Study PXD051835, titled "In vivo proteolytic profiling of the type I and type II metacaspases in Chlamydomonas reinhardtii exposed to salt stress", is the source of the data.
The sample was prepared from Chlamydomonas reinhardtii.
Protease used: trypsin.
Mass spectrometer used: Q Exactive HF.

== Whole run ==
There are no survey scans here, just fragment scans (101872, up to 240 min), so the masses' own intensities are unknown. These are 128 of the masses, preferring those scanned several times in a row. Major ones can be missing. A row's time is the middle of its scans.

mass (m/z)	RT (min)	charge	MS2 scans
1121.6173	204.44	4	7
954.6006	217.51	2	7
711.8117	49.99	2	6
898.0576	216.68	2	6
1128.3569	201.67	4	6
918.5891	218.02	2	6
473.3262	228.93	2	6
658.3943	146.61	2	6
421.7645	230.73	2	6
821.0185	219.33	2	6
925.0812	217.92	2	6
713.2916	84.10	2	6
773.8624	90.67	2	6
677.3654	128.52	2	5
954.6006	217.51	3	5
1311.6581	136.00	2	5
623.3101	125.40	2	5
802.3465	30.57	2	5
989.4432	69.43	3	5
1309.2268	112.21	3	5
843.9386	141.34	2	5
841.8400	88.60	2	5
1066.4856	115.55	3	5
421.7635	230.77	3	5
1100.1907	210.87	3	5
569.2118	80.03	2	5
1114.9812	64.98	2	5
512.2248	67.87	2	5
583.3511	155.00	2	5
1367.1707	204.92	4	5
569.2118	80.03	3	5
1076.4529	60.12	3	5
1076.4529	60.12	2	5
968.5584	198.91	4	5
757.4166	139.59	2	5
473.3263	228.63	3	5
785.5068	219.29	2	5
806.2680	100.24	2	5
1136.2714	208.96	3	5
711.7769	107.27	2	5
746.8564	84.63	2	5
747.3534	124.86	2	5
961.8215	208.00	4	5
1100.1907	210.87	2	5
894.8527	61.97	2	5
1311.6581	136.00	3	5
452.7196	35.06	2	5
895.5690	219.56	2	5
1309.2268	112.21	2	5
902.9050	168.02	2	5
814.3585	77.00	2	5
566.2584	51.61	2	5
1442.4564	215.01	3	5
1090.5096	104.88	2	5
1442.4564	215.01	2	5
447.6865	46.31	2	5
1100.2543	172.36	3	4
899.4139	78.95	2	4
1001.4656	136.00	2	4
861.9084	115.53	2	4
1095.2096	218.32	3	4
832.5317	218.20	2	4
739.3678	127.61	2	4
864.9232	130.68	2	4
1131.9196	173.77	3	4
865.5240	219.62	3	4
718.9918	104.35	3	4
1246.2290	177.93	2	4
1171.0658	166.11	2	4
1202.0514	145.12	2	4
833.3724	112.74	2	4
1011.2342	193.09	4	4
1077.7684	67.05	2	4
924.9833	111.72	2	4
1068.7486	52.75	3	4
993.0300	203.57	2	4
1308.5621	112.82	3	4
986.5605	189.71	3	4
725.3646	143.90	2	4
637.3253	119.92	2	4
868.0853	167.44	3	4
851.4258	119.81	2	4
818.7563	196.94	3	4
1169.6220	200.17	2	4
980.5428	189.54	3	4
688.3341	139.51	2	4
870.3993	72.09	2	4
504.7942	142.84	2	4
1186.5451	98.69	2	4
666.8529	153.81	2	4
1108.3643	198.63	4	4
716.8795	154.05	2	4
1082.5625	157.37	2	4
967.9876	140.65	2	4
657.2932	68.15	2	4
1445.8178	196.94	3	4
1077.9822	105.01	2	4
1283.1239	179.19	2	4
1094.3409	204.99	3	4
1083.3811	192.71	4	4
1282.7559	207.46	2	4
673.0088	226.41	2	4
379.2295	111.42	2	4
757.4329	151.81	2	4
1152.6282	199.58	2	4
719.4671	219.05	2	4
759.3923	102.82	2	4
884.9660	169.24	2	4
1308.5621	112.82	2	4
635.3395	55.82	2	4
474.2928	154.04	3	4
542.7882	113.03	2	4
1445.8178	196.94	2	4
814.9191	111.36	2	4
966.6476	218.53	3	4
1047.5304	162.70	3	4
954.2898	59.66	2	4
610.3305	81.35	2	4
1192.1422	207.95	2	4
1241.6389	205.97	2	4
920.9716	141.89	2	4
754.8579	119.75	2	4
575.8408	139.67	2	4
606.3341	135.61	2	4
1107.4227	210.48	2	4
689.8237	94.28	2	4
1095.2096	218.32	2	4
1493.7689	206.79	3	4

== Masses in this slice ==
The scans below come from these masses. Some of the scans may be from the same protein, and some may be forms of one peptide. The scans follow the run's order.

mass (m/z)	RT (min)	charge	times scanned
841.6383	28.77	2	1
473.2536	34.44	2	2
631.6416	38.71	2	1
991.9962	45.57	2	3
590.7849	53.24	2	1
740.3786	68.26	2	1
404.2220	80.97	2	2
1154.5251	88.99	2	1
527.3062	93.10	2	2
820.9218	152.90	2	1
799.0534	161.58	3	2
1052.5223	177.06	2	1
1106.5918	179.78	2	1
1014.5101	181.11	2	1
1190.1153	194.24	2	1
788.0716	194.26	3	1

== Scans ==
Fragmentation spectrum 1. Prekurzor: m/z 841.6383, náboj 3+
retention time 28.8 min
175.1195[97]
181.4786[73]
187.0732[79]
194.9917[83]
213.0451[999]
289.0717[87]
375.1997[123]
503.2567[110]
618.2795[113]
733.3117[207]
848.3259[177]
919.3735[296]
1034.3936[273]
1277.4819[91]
Peak labels:
175.1195	y1 +R
375.1997	y3 +AE
503.2567	y5 +GA
618.2795	y6 +D
733.3117	y7 +D
848.3259	y8 +D
919.3735	y9 +A
1034.3936	y10 +D
1277.4819	y13 +GDA
Best candidate: AGGGDQDDDDN[Deamidated]GGAGDADADDDGAAER [45%]; else AGGGDQDDDDNGGAGDADADDDGAAER via the M+1 peak [40%]; else none of these [15%]
The extra dalton could be deamidation or an isotope peak.
From: Uncharacterized protein (CHLRE_10g448000v5, A0A2K3DAZ5)

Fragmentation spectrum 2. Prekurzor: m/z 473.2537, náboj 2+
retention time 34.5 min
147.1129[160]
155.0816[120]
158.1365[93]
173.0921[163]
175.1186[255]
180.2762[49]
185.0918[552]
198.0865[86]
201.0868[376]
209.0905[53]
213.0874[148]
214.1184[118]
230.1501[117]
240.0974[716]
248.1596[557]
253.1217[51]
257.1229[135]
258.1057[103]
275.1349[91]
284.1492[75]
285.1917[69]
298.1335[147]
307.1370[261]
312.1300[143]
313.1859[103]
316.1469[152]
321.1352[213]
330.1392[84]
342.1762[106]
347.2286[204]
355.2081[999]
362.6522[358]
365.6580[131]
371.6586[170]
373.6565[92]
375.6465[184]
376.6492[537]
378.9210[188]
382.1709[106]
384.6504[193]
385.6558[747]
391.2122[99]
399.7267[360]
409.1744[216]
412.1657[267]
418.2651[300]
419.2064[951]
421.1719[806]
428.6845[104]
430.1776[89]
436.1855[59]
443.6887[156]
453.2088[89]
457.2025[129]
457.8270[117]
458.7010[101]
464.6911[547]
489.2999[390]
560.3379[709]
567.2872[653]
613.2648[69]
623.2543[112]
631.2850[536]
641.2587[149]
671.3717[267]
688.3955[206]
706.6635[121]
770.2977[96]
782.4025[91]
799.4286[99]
Peak labels:
147.1129	y1 +K
248.1596	y2 +T
347.2286	y3 +V
418.2651	y4 +A
489.2999	y5 +A
560.3379	y6 +A
688.3955	y7 +Q
258.1057	b2 +[Acetyl]-SQ
457.2025	b4 +QA
230.1501	y2-18
671.3717	y7-17
799.4286	y8-17
399.7267	y8-18^2
240.0974	b2-18
214.1184	int(AAA)
313.1859	int(AAAV)
342.1762	int(QAAA)
Best candidate: [Acetyl]-SQQAAAVTK [99%]
From: Ubiquitin-fold modifier 1 (PR46a, Q94EY2)

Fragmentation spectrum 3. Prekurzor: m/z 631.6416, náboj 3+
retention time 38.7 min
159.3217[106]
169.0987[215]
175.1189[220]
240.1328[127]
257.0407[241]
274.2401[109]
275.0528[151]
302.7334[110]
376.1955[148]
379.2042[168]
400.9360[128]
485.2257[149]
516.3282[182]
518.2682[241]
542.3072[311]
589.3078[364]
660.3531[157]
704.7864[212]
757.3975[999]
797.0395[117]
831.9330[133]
Peak labels:
175.1189	y1 +R
376.1955	y4 +GSG
518.2682	y6 +AA
589.3078	y7 +A
660.3531	y8 +A
757.3975	y9 +P
379.2042	y9^2
169.0987	int(AP)
Best candidate: VTSAAGASTSGSSAPAAAAGSGR via the M+1 peak [90%]
From: Uncharacterized protein (CHLRE_06g278147v5, A0A2K3DP04)

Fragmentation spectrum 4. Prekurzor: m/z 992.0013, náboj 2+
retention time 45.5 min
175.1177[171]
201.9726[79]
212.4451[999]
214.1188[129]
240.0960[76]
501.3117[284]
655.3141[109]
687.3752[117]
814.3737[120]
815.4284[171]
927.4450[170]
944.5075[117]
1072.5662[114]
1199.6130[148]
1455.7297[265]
Peak labels:
175.1177	y1 +R
501.3117	y5
687.3752	y7 +AD
815.4284	y8 +Q
1199.6130	y11 +QQQ
1455.7297	y13 +QQ
214.1188	b3 +AAA
655.3141	b8
Best candidate: AAAAGGQQQQQQQADGGLVR via the M+1 peak [90%]
From: Uncharacterized protein (CHLRE_03g163700v5, A0A2K3DWL3)

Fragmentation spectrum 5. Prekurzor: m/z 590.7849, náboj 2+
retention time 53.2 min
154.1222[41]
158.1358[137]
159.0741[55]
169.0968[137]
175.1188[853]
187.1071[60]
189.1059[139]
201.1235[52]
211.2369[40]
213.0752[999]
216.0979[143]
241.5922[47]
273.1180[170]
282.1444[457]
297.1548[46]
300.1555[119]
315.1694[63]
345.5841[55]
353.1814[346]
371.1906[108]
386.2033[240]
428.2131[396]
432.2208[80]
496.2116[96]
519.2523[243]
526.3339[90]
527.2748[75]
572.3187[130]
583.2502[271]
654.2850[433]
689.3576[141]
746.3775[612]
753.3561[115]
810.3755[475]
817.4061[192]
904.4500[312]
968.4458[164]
Peak labels:
175.1188	y1 +R
496.2116	y4 +SSM[Oxidation]
583.2502	y5 +S
654.2850	y6 +A
753.3561	y7 +V
810.3755	y8 +G
968.4458	y10 +SA
300.1555	b3 +[Acetyl]-AVS
371.1906	b4 +A
428.2131	b5 +G
527.2748	b6 +V
432.2208	y4-64
519.2523	y5-64
689.3576	y7-64
746.3775	y8-64
904.4500	y10-64
282.1444	b3-18
353.1814	b4-18
169.0968	int(VS-18)
187.1071	int(VS)
216.0979	int(SAG)
Best candidate: [Acetyl]-AVSAGVASSSM[Oxidation]R [99%]
From: Fructose-1,6-bisphosphatase class II (A0A499Q5H8)

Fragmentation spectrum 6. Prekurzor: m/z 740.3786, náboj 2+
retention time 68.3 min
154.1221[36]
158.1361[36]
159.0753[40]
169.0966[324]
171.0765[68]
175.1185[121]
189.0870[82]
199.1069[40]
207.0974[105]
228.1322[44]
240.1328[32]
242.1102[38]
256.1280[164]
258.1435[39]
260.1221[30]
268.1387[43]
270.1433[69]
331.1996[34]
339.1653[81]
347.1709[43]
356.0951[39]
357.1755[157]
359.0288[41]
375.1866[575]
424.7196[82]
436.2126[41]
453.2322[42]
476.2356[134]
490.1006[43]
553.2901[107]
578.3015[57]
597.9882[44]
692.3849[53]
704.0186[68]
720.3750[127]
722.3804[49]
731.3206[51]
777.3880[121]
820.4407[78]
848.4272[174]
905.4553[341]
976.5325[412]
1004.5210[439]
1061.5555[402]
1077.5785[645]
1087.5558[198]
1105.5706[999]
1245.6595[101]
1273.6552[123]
Peak labels:
207.0974	y2 +ST
375.1866	y4 +PA
476.2356	y5 +T
268.1387	b2 +[Gln->pyro-Glu]-QR
578.3015	b6
720.3750	b8 +AA
777.3880	b9 +G
848.4272	b10 +A
424.7196	b10^2
905.4553	b11 +G
453.2322	b11^2
1004.5210	b12 +V
1105.5706	b13 +T
553.2901	b13^2
1273.6552	b15 +PA
189.0870	y2-18
260.1221	y3-18
357.1755	y4-18
1087.5558	b13-18
692.3849	a8
820.4407	a10
976.5325	a12
1077.5785	a13
1245.6595	a15
159.0753	int(AS)
169.0966	int(PA)
199.1069	int(TP)
228.1322	int(AGV)
240.1328	int(PAA)
256.1280	int(PAS)
258.1435	int(GVT)
270.1433	int(TPA)
Best candidate: [Gln->pyro-Glu]-QRPAAAAAGAGVTPAST [99%]
From: Uncharacterized protein (CHLRE_02g142950v5, A0A2K3E421)

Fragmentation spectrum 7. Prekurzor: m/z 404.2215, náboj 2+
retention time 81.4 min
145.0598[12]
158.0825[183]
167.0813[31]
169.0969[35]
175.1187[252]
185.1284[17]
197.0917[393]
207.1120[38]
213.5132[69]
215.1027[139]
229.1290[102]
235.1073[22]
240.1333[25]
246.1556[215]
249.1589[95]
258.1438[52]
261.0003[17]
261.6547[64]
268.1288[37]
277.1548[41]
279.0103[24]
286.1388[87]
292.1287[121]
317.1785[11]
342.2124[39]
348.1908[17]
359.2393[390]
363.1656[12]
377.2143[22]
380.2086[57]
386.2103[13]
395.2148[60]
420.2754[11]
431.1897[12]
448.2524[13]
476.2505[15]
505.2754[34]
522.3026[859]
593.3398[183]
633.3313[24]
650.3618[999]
Peak labels:
175.1187	y1 +R
246.1556	y2 +A
359.2393	y3 +L
522.3026	y4 +Y
261.6547	y4^2
593.3398	y5 +A
215.1027	b2 +VD
286.1388	b3 +A
229.1290	y2-17
342.2124	y3-17
505.2754	y4-17
197.0917	b2-18
268.1288	b3-18
431.1897	b4-18
258.1438	a3
395.2148	precursor-18^2
185.1284	int(LA)
207.1120	int(AY-28)
235.1073	int(AY)
249.1589	int(YL-28)
277.1548	int(YL)
348.1908	int(AYL)
Best candidate: VDAYLAR [99%]
From: Uncharacterized protein (CHLRE_08g369250v5, A0A2K3DH26)

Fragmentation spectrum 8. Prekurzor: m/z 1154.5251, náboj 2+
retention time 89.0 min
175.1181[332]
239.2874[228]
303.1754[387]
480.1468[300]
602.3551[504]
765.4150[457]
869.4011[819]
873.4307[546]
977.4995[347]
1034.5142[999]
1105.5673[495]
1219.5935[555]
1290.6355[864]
Peak labels:
175.1181	y1 +R
303.1754	y2 +Q
602.3551	y5 +SIV
765.4150	y6 +Y
977.4995	y8 +PD
1034.5142	y9 +G
1105.5673	y10 +A
1219.5935	y11 +N
1290.6355	y12 +A
Best candidate: AAAEVM[Oxidation]DGEGAANAGPDYSIVQR [90%]
From: Fructose-1,6-bisphosphatase class II (A0A499Q5H8)

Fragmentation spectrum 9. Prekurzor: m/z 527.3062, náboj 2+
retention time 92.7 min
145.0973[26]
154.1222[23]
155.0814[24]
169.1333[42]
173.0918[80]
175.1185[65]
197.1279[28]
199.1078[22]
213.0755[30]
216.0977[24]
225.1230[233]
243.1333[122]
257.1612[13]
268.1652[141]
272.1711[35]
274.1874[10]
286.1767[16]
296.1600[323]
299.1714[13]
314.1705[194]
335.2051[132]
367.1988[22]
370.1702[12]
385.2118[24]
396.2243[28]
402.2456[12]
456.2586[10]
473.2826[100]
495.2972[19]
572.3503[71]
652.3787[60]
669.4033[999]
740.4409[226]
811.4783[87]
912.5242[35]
Peak labels:
175.1185	y1 +R
402.2456	y4 +GGL
669.4033	y7 +LPG
335.2051	y7^2
740.4409	y8 +A
811.4783	y9 +A
243.1333	b2 +EI
314.1705	b3 +A
385.2118	b4 +A
225.1230	b2-18
296.1600	b3-18
367.1988	b4-18
286.1767	a3
155.0814	int(PG)
268.1652	int(LPG)
Best candidate: EIAALPGGGLR [65%]; else none of these [35%]

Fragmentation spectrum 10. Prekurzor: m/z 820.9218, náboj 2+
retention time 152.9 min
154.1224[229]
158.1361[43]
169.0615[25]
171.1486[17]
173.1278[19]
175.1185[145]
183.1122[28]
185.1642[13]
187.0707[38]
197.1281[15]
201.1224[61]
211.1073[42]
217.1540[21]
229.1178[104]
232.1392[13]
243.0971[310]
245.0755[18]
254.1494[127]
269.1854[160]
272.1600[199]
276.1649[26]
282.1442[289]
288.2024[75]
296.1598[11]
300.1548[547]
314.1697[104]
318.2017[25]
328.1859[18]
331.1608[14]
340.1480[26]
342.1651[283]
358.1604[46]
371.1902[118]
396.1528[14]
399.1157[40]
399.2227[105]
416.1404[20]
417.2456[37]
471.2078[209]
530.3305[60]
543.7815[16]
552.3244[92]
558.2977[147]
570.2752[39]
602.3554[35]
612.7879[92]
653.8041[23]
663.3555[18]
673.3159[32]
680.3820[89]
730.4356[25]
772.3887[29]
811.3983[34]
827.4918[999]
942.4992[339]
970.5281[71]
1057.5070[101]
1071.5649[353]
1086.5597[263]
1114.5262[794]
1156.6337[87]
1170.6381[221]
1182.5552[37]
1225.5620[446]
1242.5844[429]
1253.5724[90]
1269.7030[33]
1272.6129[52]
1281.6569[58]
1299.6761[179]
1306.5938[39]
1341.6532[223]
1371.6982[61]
Peak labels:
175.1185	y1 +R
288.2024	y2 +L
417.2456	y3 +E
530.3305	y4 +I
827.4918	y7 +PSI
1071.5649	y9 +ED
1170.6381	y10 +V
1299.6761	y11 +E
243.0971	b2 +[Acetyl]-AE
342.1651	b3 +V
471.2078	b4 +E
570.2752	b5 +V
1281.6569	y11-18
314.1697	a3
328.1859	int(VEV)
340.1480	int(EVE-18)
358.1604	int(EVE)
Best candidate: [Acetyl]-AEVEVEDPSIIELR [99%]
From: Vacuole membrane protein (CHLRE_06g272000v5, A0A2K3DNE8)

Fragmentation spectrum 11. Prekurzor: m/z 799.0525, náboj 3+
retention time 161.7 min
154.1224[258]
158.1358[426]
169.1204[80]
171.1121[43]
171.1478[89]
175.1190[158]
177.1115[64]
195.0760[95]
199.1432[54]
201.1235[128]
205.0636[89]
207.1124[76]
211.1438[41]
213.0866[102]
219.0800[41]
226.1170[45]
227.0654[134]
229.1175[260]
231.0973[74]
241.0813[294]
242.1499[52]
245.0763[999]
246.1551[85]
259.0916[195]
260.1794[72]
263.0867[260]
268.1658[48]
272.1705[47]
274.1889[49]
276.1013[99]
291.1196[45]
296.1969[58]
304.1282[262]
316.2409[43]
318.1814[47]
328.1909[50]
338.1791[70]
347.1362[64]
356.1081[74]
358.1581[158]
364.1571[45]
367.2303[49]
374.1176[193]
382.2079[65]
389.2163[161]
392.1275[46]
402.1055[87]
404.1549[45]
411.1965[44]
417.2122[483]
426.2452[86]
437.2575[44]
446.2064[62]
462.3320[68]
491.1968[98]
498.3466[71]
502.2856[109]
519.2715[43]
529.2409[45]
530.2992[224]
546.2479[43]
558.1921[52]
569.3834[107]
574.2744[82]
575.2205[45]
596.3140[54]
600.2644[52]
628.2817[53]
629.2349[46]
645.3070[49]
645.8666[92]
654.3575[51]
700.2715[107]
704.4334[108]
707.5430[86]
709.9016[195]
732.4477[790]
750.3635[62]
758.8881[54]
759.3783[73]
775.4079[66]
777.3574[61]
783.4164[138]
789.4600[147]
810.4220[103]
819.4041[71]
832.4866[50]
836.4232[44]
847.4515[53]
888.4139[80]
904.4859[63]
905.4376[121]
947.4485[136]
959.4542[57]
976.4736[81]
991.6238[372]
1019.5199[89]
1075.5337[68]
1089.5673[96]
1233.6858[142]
Peak labels: -
Best candidate: no confident match

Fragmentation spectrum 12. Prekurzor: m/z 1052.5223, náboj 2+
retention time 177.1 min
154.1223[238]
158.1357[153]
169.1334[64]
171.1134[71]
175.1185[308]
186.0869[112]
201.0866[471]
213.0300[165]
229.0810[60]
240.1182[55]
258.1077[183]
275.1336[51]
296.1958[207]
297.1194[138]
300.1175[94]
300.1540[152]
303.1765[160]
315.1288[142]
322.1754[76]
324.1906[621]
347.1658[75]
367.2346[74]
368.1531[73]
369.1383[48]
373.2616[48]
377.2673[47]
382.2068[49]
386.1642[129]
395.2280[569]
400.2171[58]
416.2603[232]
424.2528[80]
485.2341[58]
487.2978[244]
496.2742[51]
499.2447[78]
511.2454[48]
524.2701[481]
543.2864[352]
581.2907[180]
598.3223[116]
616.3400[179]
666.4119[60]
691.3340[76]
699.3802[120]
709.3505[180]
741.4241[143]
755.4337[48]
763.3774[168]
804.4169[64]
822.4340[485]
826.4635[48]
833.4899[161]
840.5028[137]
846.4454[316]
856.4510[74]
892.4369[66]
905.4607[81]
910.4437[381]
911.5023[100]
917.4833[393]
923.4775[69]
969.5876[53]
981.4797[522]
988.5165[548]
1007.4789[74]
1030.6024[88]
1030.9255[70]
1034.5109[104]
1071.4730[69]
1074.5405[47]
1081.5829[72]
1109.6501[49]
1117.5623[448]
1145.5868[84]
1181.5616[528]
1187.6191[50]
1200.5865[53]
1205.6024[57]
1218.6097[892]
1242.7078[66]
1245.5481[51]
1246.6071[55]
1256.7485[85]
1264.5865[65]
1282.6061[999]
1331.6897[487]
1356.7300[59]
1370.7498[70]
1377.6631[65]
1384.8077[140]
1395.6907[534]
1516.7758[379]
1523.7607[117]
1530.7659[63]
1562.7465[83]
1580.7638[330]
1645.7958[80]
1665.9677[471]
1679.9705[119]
Peak labels:
175.1185	y1 +R
303.1765	y2 +Q
416.2603	y3 +L
487.2978	y4 +A
616.3400	y5 +E
763.3774	y6 +M[Oxidation]
910.4437	y7 +F
981.4797	y8 +A
1181.5616	y10 +EA
1282.6061	y11 +T
1395.6907	y12 +L
1523.7607	y13 +Q
1580.7638	y14 +G
324.1906	b3 +[Gln->pyro-Glu]-QLV
395.2280	b4 +A
524.2701	b5 +E
581.2907	b6 +G
709.3505	b7 +Q
822.4340	b8 +L
923.4775	b9 +T
699.3802	y6-64
846.4454	y7-64
892.4369	y7-18
917.4833	y8-64
988.5165	y9-64
1117.5623	y10-64
1218.6097	y11-64
1264.5865	y11-18
1331.6897	y12-64
1516.7758	y14-64
1562.7465	y14-18
691.3340	b7-18
804.4169	b8-18
1034.5109	b10-18
296.1958	a3
367.2346	a4
496.2742	a5
171.1134	int(VA)
186.0869	int(GQ)
201.0866	int(AE)
258.1077	int(AEG)
297.1194	int(EGQ-18)
300.1540	int(VAE)
315.1288	int(EGQ)
386.1642	int(AEGQ)
400.2171	int(GQLT)
Best candidate: [Gln->pyro-Glu]-QLVAEGQLTEAAFM[Oxidation]EALQR [99%]
From: Uncharacterized protein (CHLRE_08g372000v5, A0A2K3DH99)

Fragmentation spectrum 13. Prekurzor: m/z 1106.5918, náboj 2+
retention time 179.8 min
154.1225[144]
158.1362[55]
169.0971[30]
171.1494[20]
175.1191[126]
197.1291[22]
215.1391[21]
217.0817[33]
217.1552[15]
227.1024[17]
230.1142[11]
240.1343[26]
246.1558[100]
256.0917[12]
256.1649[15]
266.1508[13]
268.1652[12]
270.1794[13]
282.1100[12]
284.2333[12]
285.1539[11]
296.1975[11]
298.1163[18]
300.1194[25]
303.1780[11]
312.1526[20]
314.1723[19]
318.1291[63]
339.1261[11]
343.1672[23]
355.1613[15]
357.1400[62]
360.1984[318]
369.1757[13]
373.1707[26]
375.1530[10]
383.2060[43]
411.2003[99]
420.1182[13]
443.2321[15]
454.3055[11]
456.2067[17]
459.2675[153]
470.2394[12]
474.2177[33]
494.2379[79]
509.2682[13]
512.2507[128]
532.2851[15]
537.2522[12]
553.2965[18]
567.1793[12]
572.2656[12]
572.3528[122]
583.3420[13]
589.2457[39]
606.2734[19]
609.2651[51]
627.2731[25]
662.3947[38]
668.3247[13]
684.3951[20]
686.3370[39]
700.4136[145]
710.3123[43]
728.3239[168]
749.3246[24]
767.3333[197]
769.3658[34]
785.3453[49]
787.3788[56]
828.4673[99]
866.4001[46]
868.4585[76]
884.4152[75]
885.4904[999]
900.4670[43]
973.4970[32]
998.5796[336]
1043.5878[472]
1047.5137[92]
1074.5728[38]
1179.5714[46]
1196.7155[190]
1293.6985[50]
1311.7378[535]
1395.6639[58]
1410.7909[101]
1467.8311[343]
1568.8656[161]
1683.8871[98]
Peak labels:
175.1191	y1 +R
246.1558	y2 +A
360.1984	y3 +N
459.2675	y4 +V
572.3528	y5 +L
700.4136	y6 +Q
828.4673	y7 +Q
885.4904	y8 +G
998.5796	y9 +I
1196.7155	y10 +K[Butyryl]
1311.7378	y11 +D
1410.7909	y12 +V
1467.8311	y13 +G
1568.8656	y14 +T
1683.8871	y15 +D
343.1672	y3-17
868.4585	y8-17
298.1163	b2-17
411.2003	b3-17
512.2507	b4-17
627.2731	b5-17
728.3239	b6-17
785.3453	b7-17
884.4152	b8-17
197.1291	int(IT-18)
215.1391	int(IT)
217.0817	int(TD)
285.1539	int(VNA)
300.1194	int(TDT-18)
314.1723	int(DK[Butyryl])
318.1291	int(TDT)
373.1707	int(DTGV)
375.1530	int(TDTG)
Best candidate: QWITDTGVDK[Butyryl]IGQQLVNAR [90%]
From: Ribulose bisphosphate carboxylase/oxygenase activase, chloroplastic (P23489)

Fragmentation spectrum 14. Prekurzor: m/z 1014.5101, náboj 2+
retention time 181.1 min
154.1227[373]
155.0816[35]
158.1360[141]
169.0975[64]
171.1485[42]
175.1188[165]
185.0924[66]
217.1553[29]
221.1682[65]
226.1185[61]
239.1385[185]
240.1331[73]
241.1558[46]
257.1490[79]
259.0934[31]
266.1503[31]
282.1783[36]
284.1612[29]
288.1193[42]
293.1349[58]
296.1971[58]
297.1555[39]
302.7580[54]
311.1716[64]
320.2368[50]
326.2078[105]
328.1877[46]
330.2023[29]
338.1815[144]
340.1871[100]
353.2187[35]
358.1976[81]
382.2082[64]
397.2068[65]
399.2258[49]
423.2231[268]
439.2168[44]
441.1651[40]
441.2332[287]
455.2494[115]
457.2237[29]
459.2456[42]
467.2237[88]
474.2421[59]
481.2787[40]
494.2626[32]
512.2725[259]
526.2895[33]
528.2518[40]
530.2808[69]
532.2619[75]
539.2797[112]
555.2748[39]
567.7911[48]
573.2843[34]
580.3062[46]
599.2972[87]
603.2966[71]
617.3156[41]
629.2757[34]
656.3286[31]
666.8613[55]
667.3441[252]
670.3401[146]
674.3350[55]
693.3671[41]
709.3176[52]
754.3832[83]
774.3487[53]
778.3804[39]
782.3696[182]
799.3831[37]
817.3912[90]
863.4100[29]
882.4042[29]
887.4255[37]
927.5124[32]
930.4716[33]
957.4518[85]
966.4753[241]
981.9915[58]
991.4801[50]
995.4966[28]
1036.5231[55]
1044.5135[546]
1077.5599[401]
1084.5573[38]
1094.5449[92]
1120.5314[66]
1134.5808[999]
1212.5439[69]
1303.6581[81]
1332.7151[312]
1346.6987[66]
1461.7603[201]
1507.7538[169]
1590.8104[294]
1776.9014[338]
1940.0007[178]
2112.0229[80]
Peak labels: -
Best candidate: none found

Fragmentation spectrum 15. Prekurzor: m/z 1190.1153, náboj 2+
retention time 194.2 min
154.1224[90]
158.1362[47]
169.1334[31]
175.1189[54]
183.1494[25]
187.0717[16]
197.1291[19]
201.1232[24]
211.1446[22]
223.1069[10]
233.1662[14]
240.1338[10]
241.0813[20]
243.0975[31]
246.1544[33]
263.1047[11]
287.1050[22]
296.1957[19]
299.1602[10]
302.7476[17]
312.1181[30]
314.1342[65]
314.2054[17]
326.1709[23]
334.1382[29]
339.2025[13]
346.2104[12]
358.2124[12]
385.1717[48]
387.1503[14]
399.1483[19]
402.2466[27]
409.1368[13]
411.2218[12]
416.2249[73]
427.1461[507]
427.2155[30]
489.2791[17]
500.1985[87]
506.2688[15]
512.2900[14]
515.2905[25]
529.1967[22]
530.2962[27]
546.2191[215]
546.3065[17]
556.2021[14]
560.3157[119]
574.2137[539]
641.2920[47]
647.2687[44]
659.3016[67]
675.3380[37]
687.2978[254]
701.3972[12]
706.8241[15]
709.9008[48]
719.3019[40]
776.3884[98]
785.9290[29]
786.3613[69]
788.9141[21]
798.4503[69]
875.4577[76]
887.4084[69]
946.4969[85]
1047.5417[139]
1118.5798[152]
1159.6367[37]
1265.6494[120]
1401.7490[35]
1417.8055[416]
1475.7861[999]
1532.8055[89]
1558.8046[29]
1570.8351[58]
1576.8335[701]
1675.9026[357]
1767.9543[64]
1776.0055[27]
Peak labels:
175.1189	y1 +R
246.1544	y2 +A
402.2466	y4 +GV
489.2791	y5 +S
560.3157	y6 +A
675.3380	y7 +D
776.3884	y8 +T
875.4577	y9 +V
946.4969	y10 +A
1047.5417	y11 +T
1118.5798	y12 +A
1265.6494	y13 +F
1475.7861	y15 +PL
1576.8335	y16 +T
788.9141	y16^2
1675.9026	y17 +V
241.0813	b2-17
312.1181	b3-17
427.1461	b4-17
574.2137	b5-17
687.2978	b6-17
786.3613	b7-17
887.4084	b8-17
183.1494	int(PL-28)
187.0717	int(AD)
201.1232	int(VT)
211.1446	int(PL)
263.1047	int(DF)
296.1957	int(IVT-18)
314.2054	int(IVT)
334.1382	int(ADF)
358.2124	int(PLF)
530.2962	int(PLFAT)
Best candidate: QEADFIVTPLFATAVTDASGVAR [99%]
From: Alpha-2-macroglobulin domain-containing protein (CHLRE_16g677765v5, A0A2K3CVV8)

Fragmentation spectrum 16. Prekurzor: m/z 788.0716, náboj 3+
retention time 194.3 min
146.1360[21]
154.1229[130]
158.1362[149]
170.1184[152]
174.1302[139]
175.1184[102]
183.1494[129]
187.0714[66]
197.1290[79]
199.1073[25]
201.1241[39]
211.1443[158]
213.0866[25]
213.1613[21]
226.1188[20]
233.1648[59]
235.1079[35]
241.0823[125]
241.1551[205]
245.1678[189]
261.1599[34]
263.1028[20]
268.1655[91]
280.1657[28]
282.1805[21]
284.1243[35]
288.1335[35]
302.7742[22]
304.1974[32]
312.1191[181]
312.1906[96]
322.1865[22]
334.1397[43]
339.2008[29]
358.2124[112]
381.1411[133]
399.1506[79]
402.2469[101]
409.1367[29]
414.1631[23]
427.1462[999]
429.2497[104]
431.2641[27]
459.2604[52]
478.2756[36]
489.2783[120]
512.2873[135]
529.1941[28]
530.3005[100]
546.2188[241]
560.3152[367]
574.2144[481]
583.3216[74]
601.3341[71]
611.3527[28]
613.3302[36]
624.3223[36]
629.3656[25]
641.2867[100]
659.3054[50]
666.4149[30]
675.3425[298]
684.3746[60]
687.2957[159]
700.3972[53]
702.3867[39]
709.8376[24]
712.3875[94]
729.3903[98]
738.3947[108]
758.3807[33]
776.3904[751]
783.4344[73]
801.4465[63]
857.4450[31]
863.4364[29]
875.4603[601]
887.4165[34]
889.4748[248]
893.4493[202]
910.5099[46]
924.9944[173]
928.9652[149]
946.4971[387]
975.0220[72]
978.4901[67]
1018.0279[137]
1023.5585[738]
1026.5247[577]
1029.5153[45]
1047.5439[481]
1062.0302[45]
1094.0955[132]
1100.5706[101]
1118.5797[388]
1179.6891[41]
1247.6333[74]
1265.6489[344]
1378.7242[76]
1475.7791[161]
Relative to scan 15, the neutral mass is about 17.02 Da lighter. Recurring here: scan 15's y7, y8, y9, y10, y11, y12, y13 and y15.
Peak labels:
175.1184	y1 +R
402.2469	y4 +GVA
489.2783	y5 +S
560.3152	y6 +A
675.3425	y7 +D
776.3904	y8 +T
875.4603	y9 +V
946.4971	y10 +A
1047.5439	y11 +T
1118.5797	y12 +A
1265.6489	y13 +F
1378.7242	y14 +L
1475.7791	y15 +P
738.3947	y15^2
241.0823	b2 +[Gln->pyro-Glu]-QE
312.1191	b3 +A
427.1462	b4 +D
574.2144	b5 +F
687.2957	b6 +I
887.4165	b8 +VT
758.3807	y8-18
857.4450	y9-18
1100.5706	y12-18
1247.6333	y13-18
624.3223	y13-18^2
729.3903	y15-18^2
409.1367	b4-18
213.0866	a2
284.1243	a3
399.1506	a4
546.2188	a5
659.3054	a6
183.1494	int(PL-28)
187.0714	int(AD)
199.1073	int(TP)
201.1241	int(VT)
211.1443	int(PL)
213.1613	int(IV)
233.1648	int(FI-28)
235.1079	int(DF-28)
261.1599	int(FI)
263.1028	int(DF)
312.1906	int(TPL)
334.1397	int(ADF)
358.2124	int(PLF)
429.2497	int(PLFA)
459.2604	int(TPLF)
530.3005	int(PLFAT)
601.3341	int(PLFATA)
Best candidate: [Gln->pyro-Glu]-QEADFIVTPLFATAVTDASGVAR [99%]
From: Alpha-2-macroglobulin domain-containing protein (CHLRE_16g677765v5, A0A2K3CVV8)

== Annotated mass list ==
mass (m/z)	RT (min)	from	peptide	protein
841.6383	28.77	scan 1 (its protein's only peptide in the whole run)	AGGGDQDDDDN[Deamidated]GGAGDADADDDGAAER (uncertain)	Uncharacterized protein (A0A2K3DAZ5) (rests on one peptide)
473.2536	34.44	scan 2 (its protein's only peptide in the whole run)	[Acetyl]-SQQAAAVTK	PR46a (rests on one peptide)
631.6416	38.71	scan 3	VTSAAGASTSGSSAPAAAAGSGR via the M+1 peak	Uncharacterized protein (A0A2K3DP04)
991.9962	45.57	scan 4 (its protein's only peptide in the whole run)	AAAAGGQQQQQQQADGGLVR via the M+1 peak	Uncharacterized protein (A0A2K3DWL3) (rests on one peptide)
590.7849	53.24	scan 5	[Acetyl]-AVSAGVASSSM[Oxidation]R	Fructose-1,6-bisphosphatase class II (A0A499Q5H8)
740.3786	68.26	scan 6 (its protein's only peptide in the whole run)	[Gln->pyro-Glu]-QRPAAAAAGAGVTPAST	Uncharacterized protein (A0A2K3E421) (rests on one peptide)
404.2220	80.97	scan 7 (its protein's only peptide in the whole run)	VDAYLAR	Uncharacterized protein (A0A2K3DH26) (rests on one peptide)
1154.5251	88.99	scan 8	AAAEVM[Oxidation]DGEGAANAGPDYSIVQR	Fructose-1,6-bisphosphatase class II (A0A499Q5H8)
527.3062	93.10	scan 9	EIAALPGGGLR (uncertain)	-
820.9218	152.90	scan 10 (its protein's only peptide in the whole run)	[Acetyl]-AEVEVEDPSIIELR	Vacuole membrane protein (A0A2K3DNE8) (rests on one peptide)
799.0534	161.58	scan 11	unknown	-
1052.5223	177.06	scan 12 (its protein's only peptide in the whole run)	[Gln->pyro-Glu]-QLVAEGQLTEAAFM[Oxidation]EALQR	Uncharacterized protein (A0A2K3DH99) (rests on one peptide)
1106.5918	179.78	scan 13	QWITDTGVDK[Butyryl]IGQQLVNAR	Ribulose bisphosphate carboxylase/oxygenase activase, chloroplastic (P23489)
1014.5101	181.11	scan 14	unknown	-
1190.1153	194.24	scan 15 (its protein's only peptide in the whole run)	QEADFIVTPLFATAVTDASGVAR	Alpha-2-macroglobulin domain-containing protein (A0A2K3CVV8) (rests on one peptide)
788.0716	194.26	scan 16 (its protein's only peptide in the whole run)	[Gln->pyro-Glu]-QEADFIVTPLFATAVTDASGVAR	Alpha-2-macroglobulin domain-containing protein (A0A2K3CVV8) (rests on one peptide)

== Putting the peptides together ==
- Scans 5 and 8: 2 peptides of Fructose-1,6-bisphosphatase class II (A0A499Q5H8). These scans cover residues 2-13 and 57-79 of its 444 residues.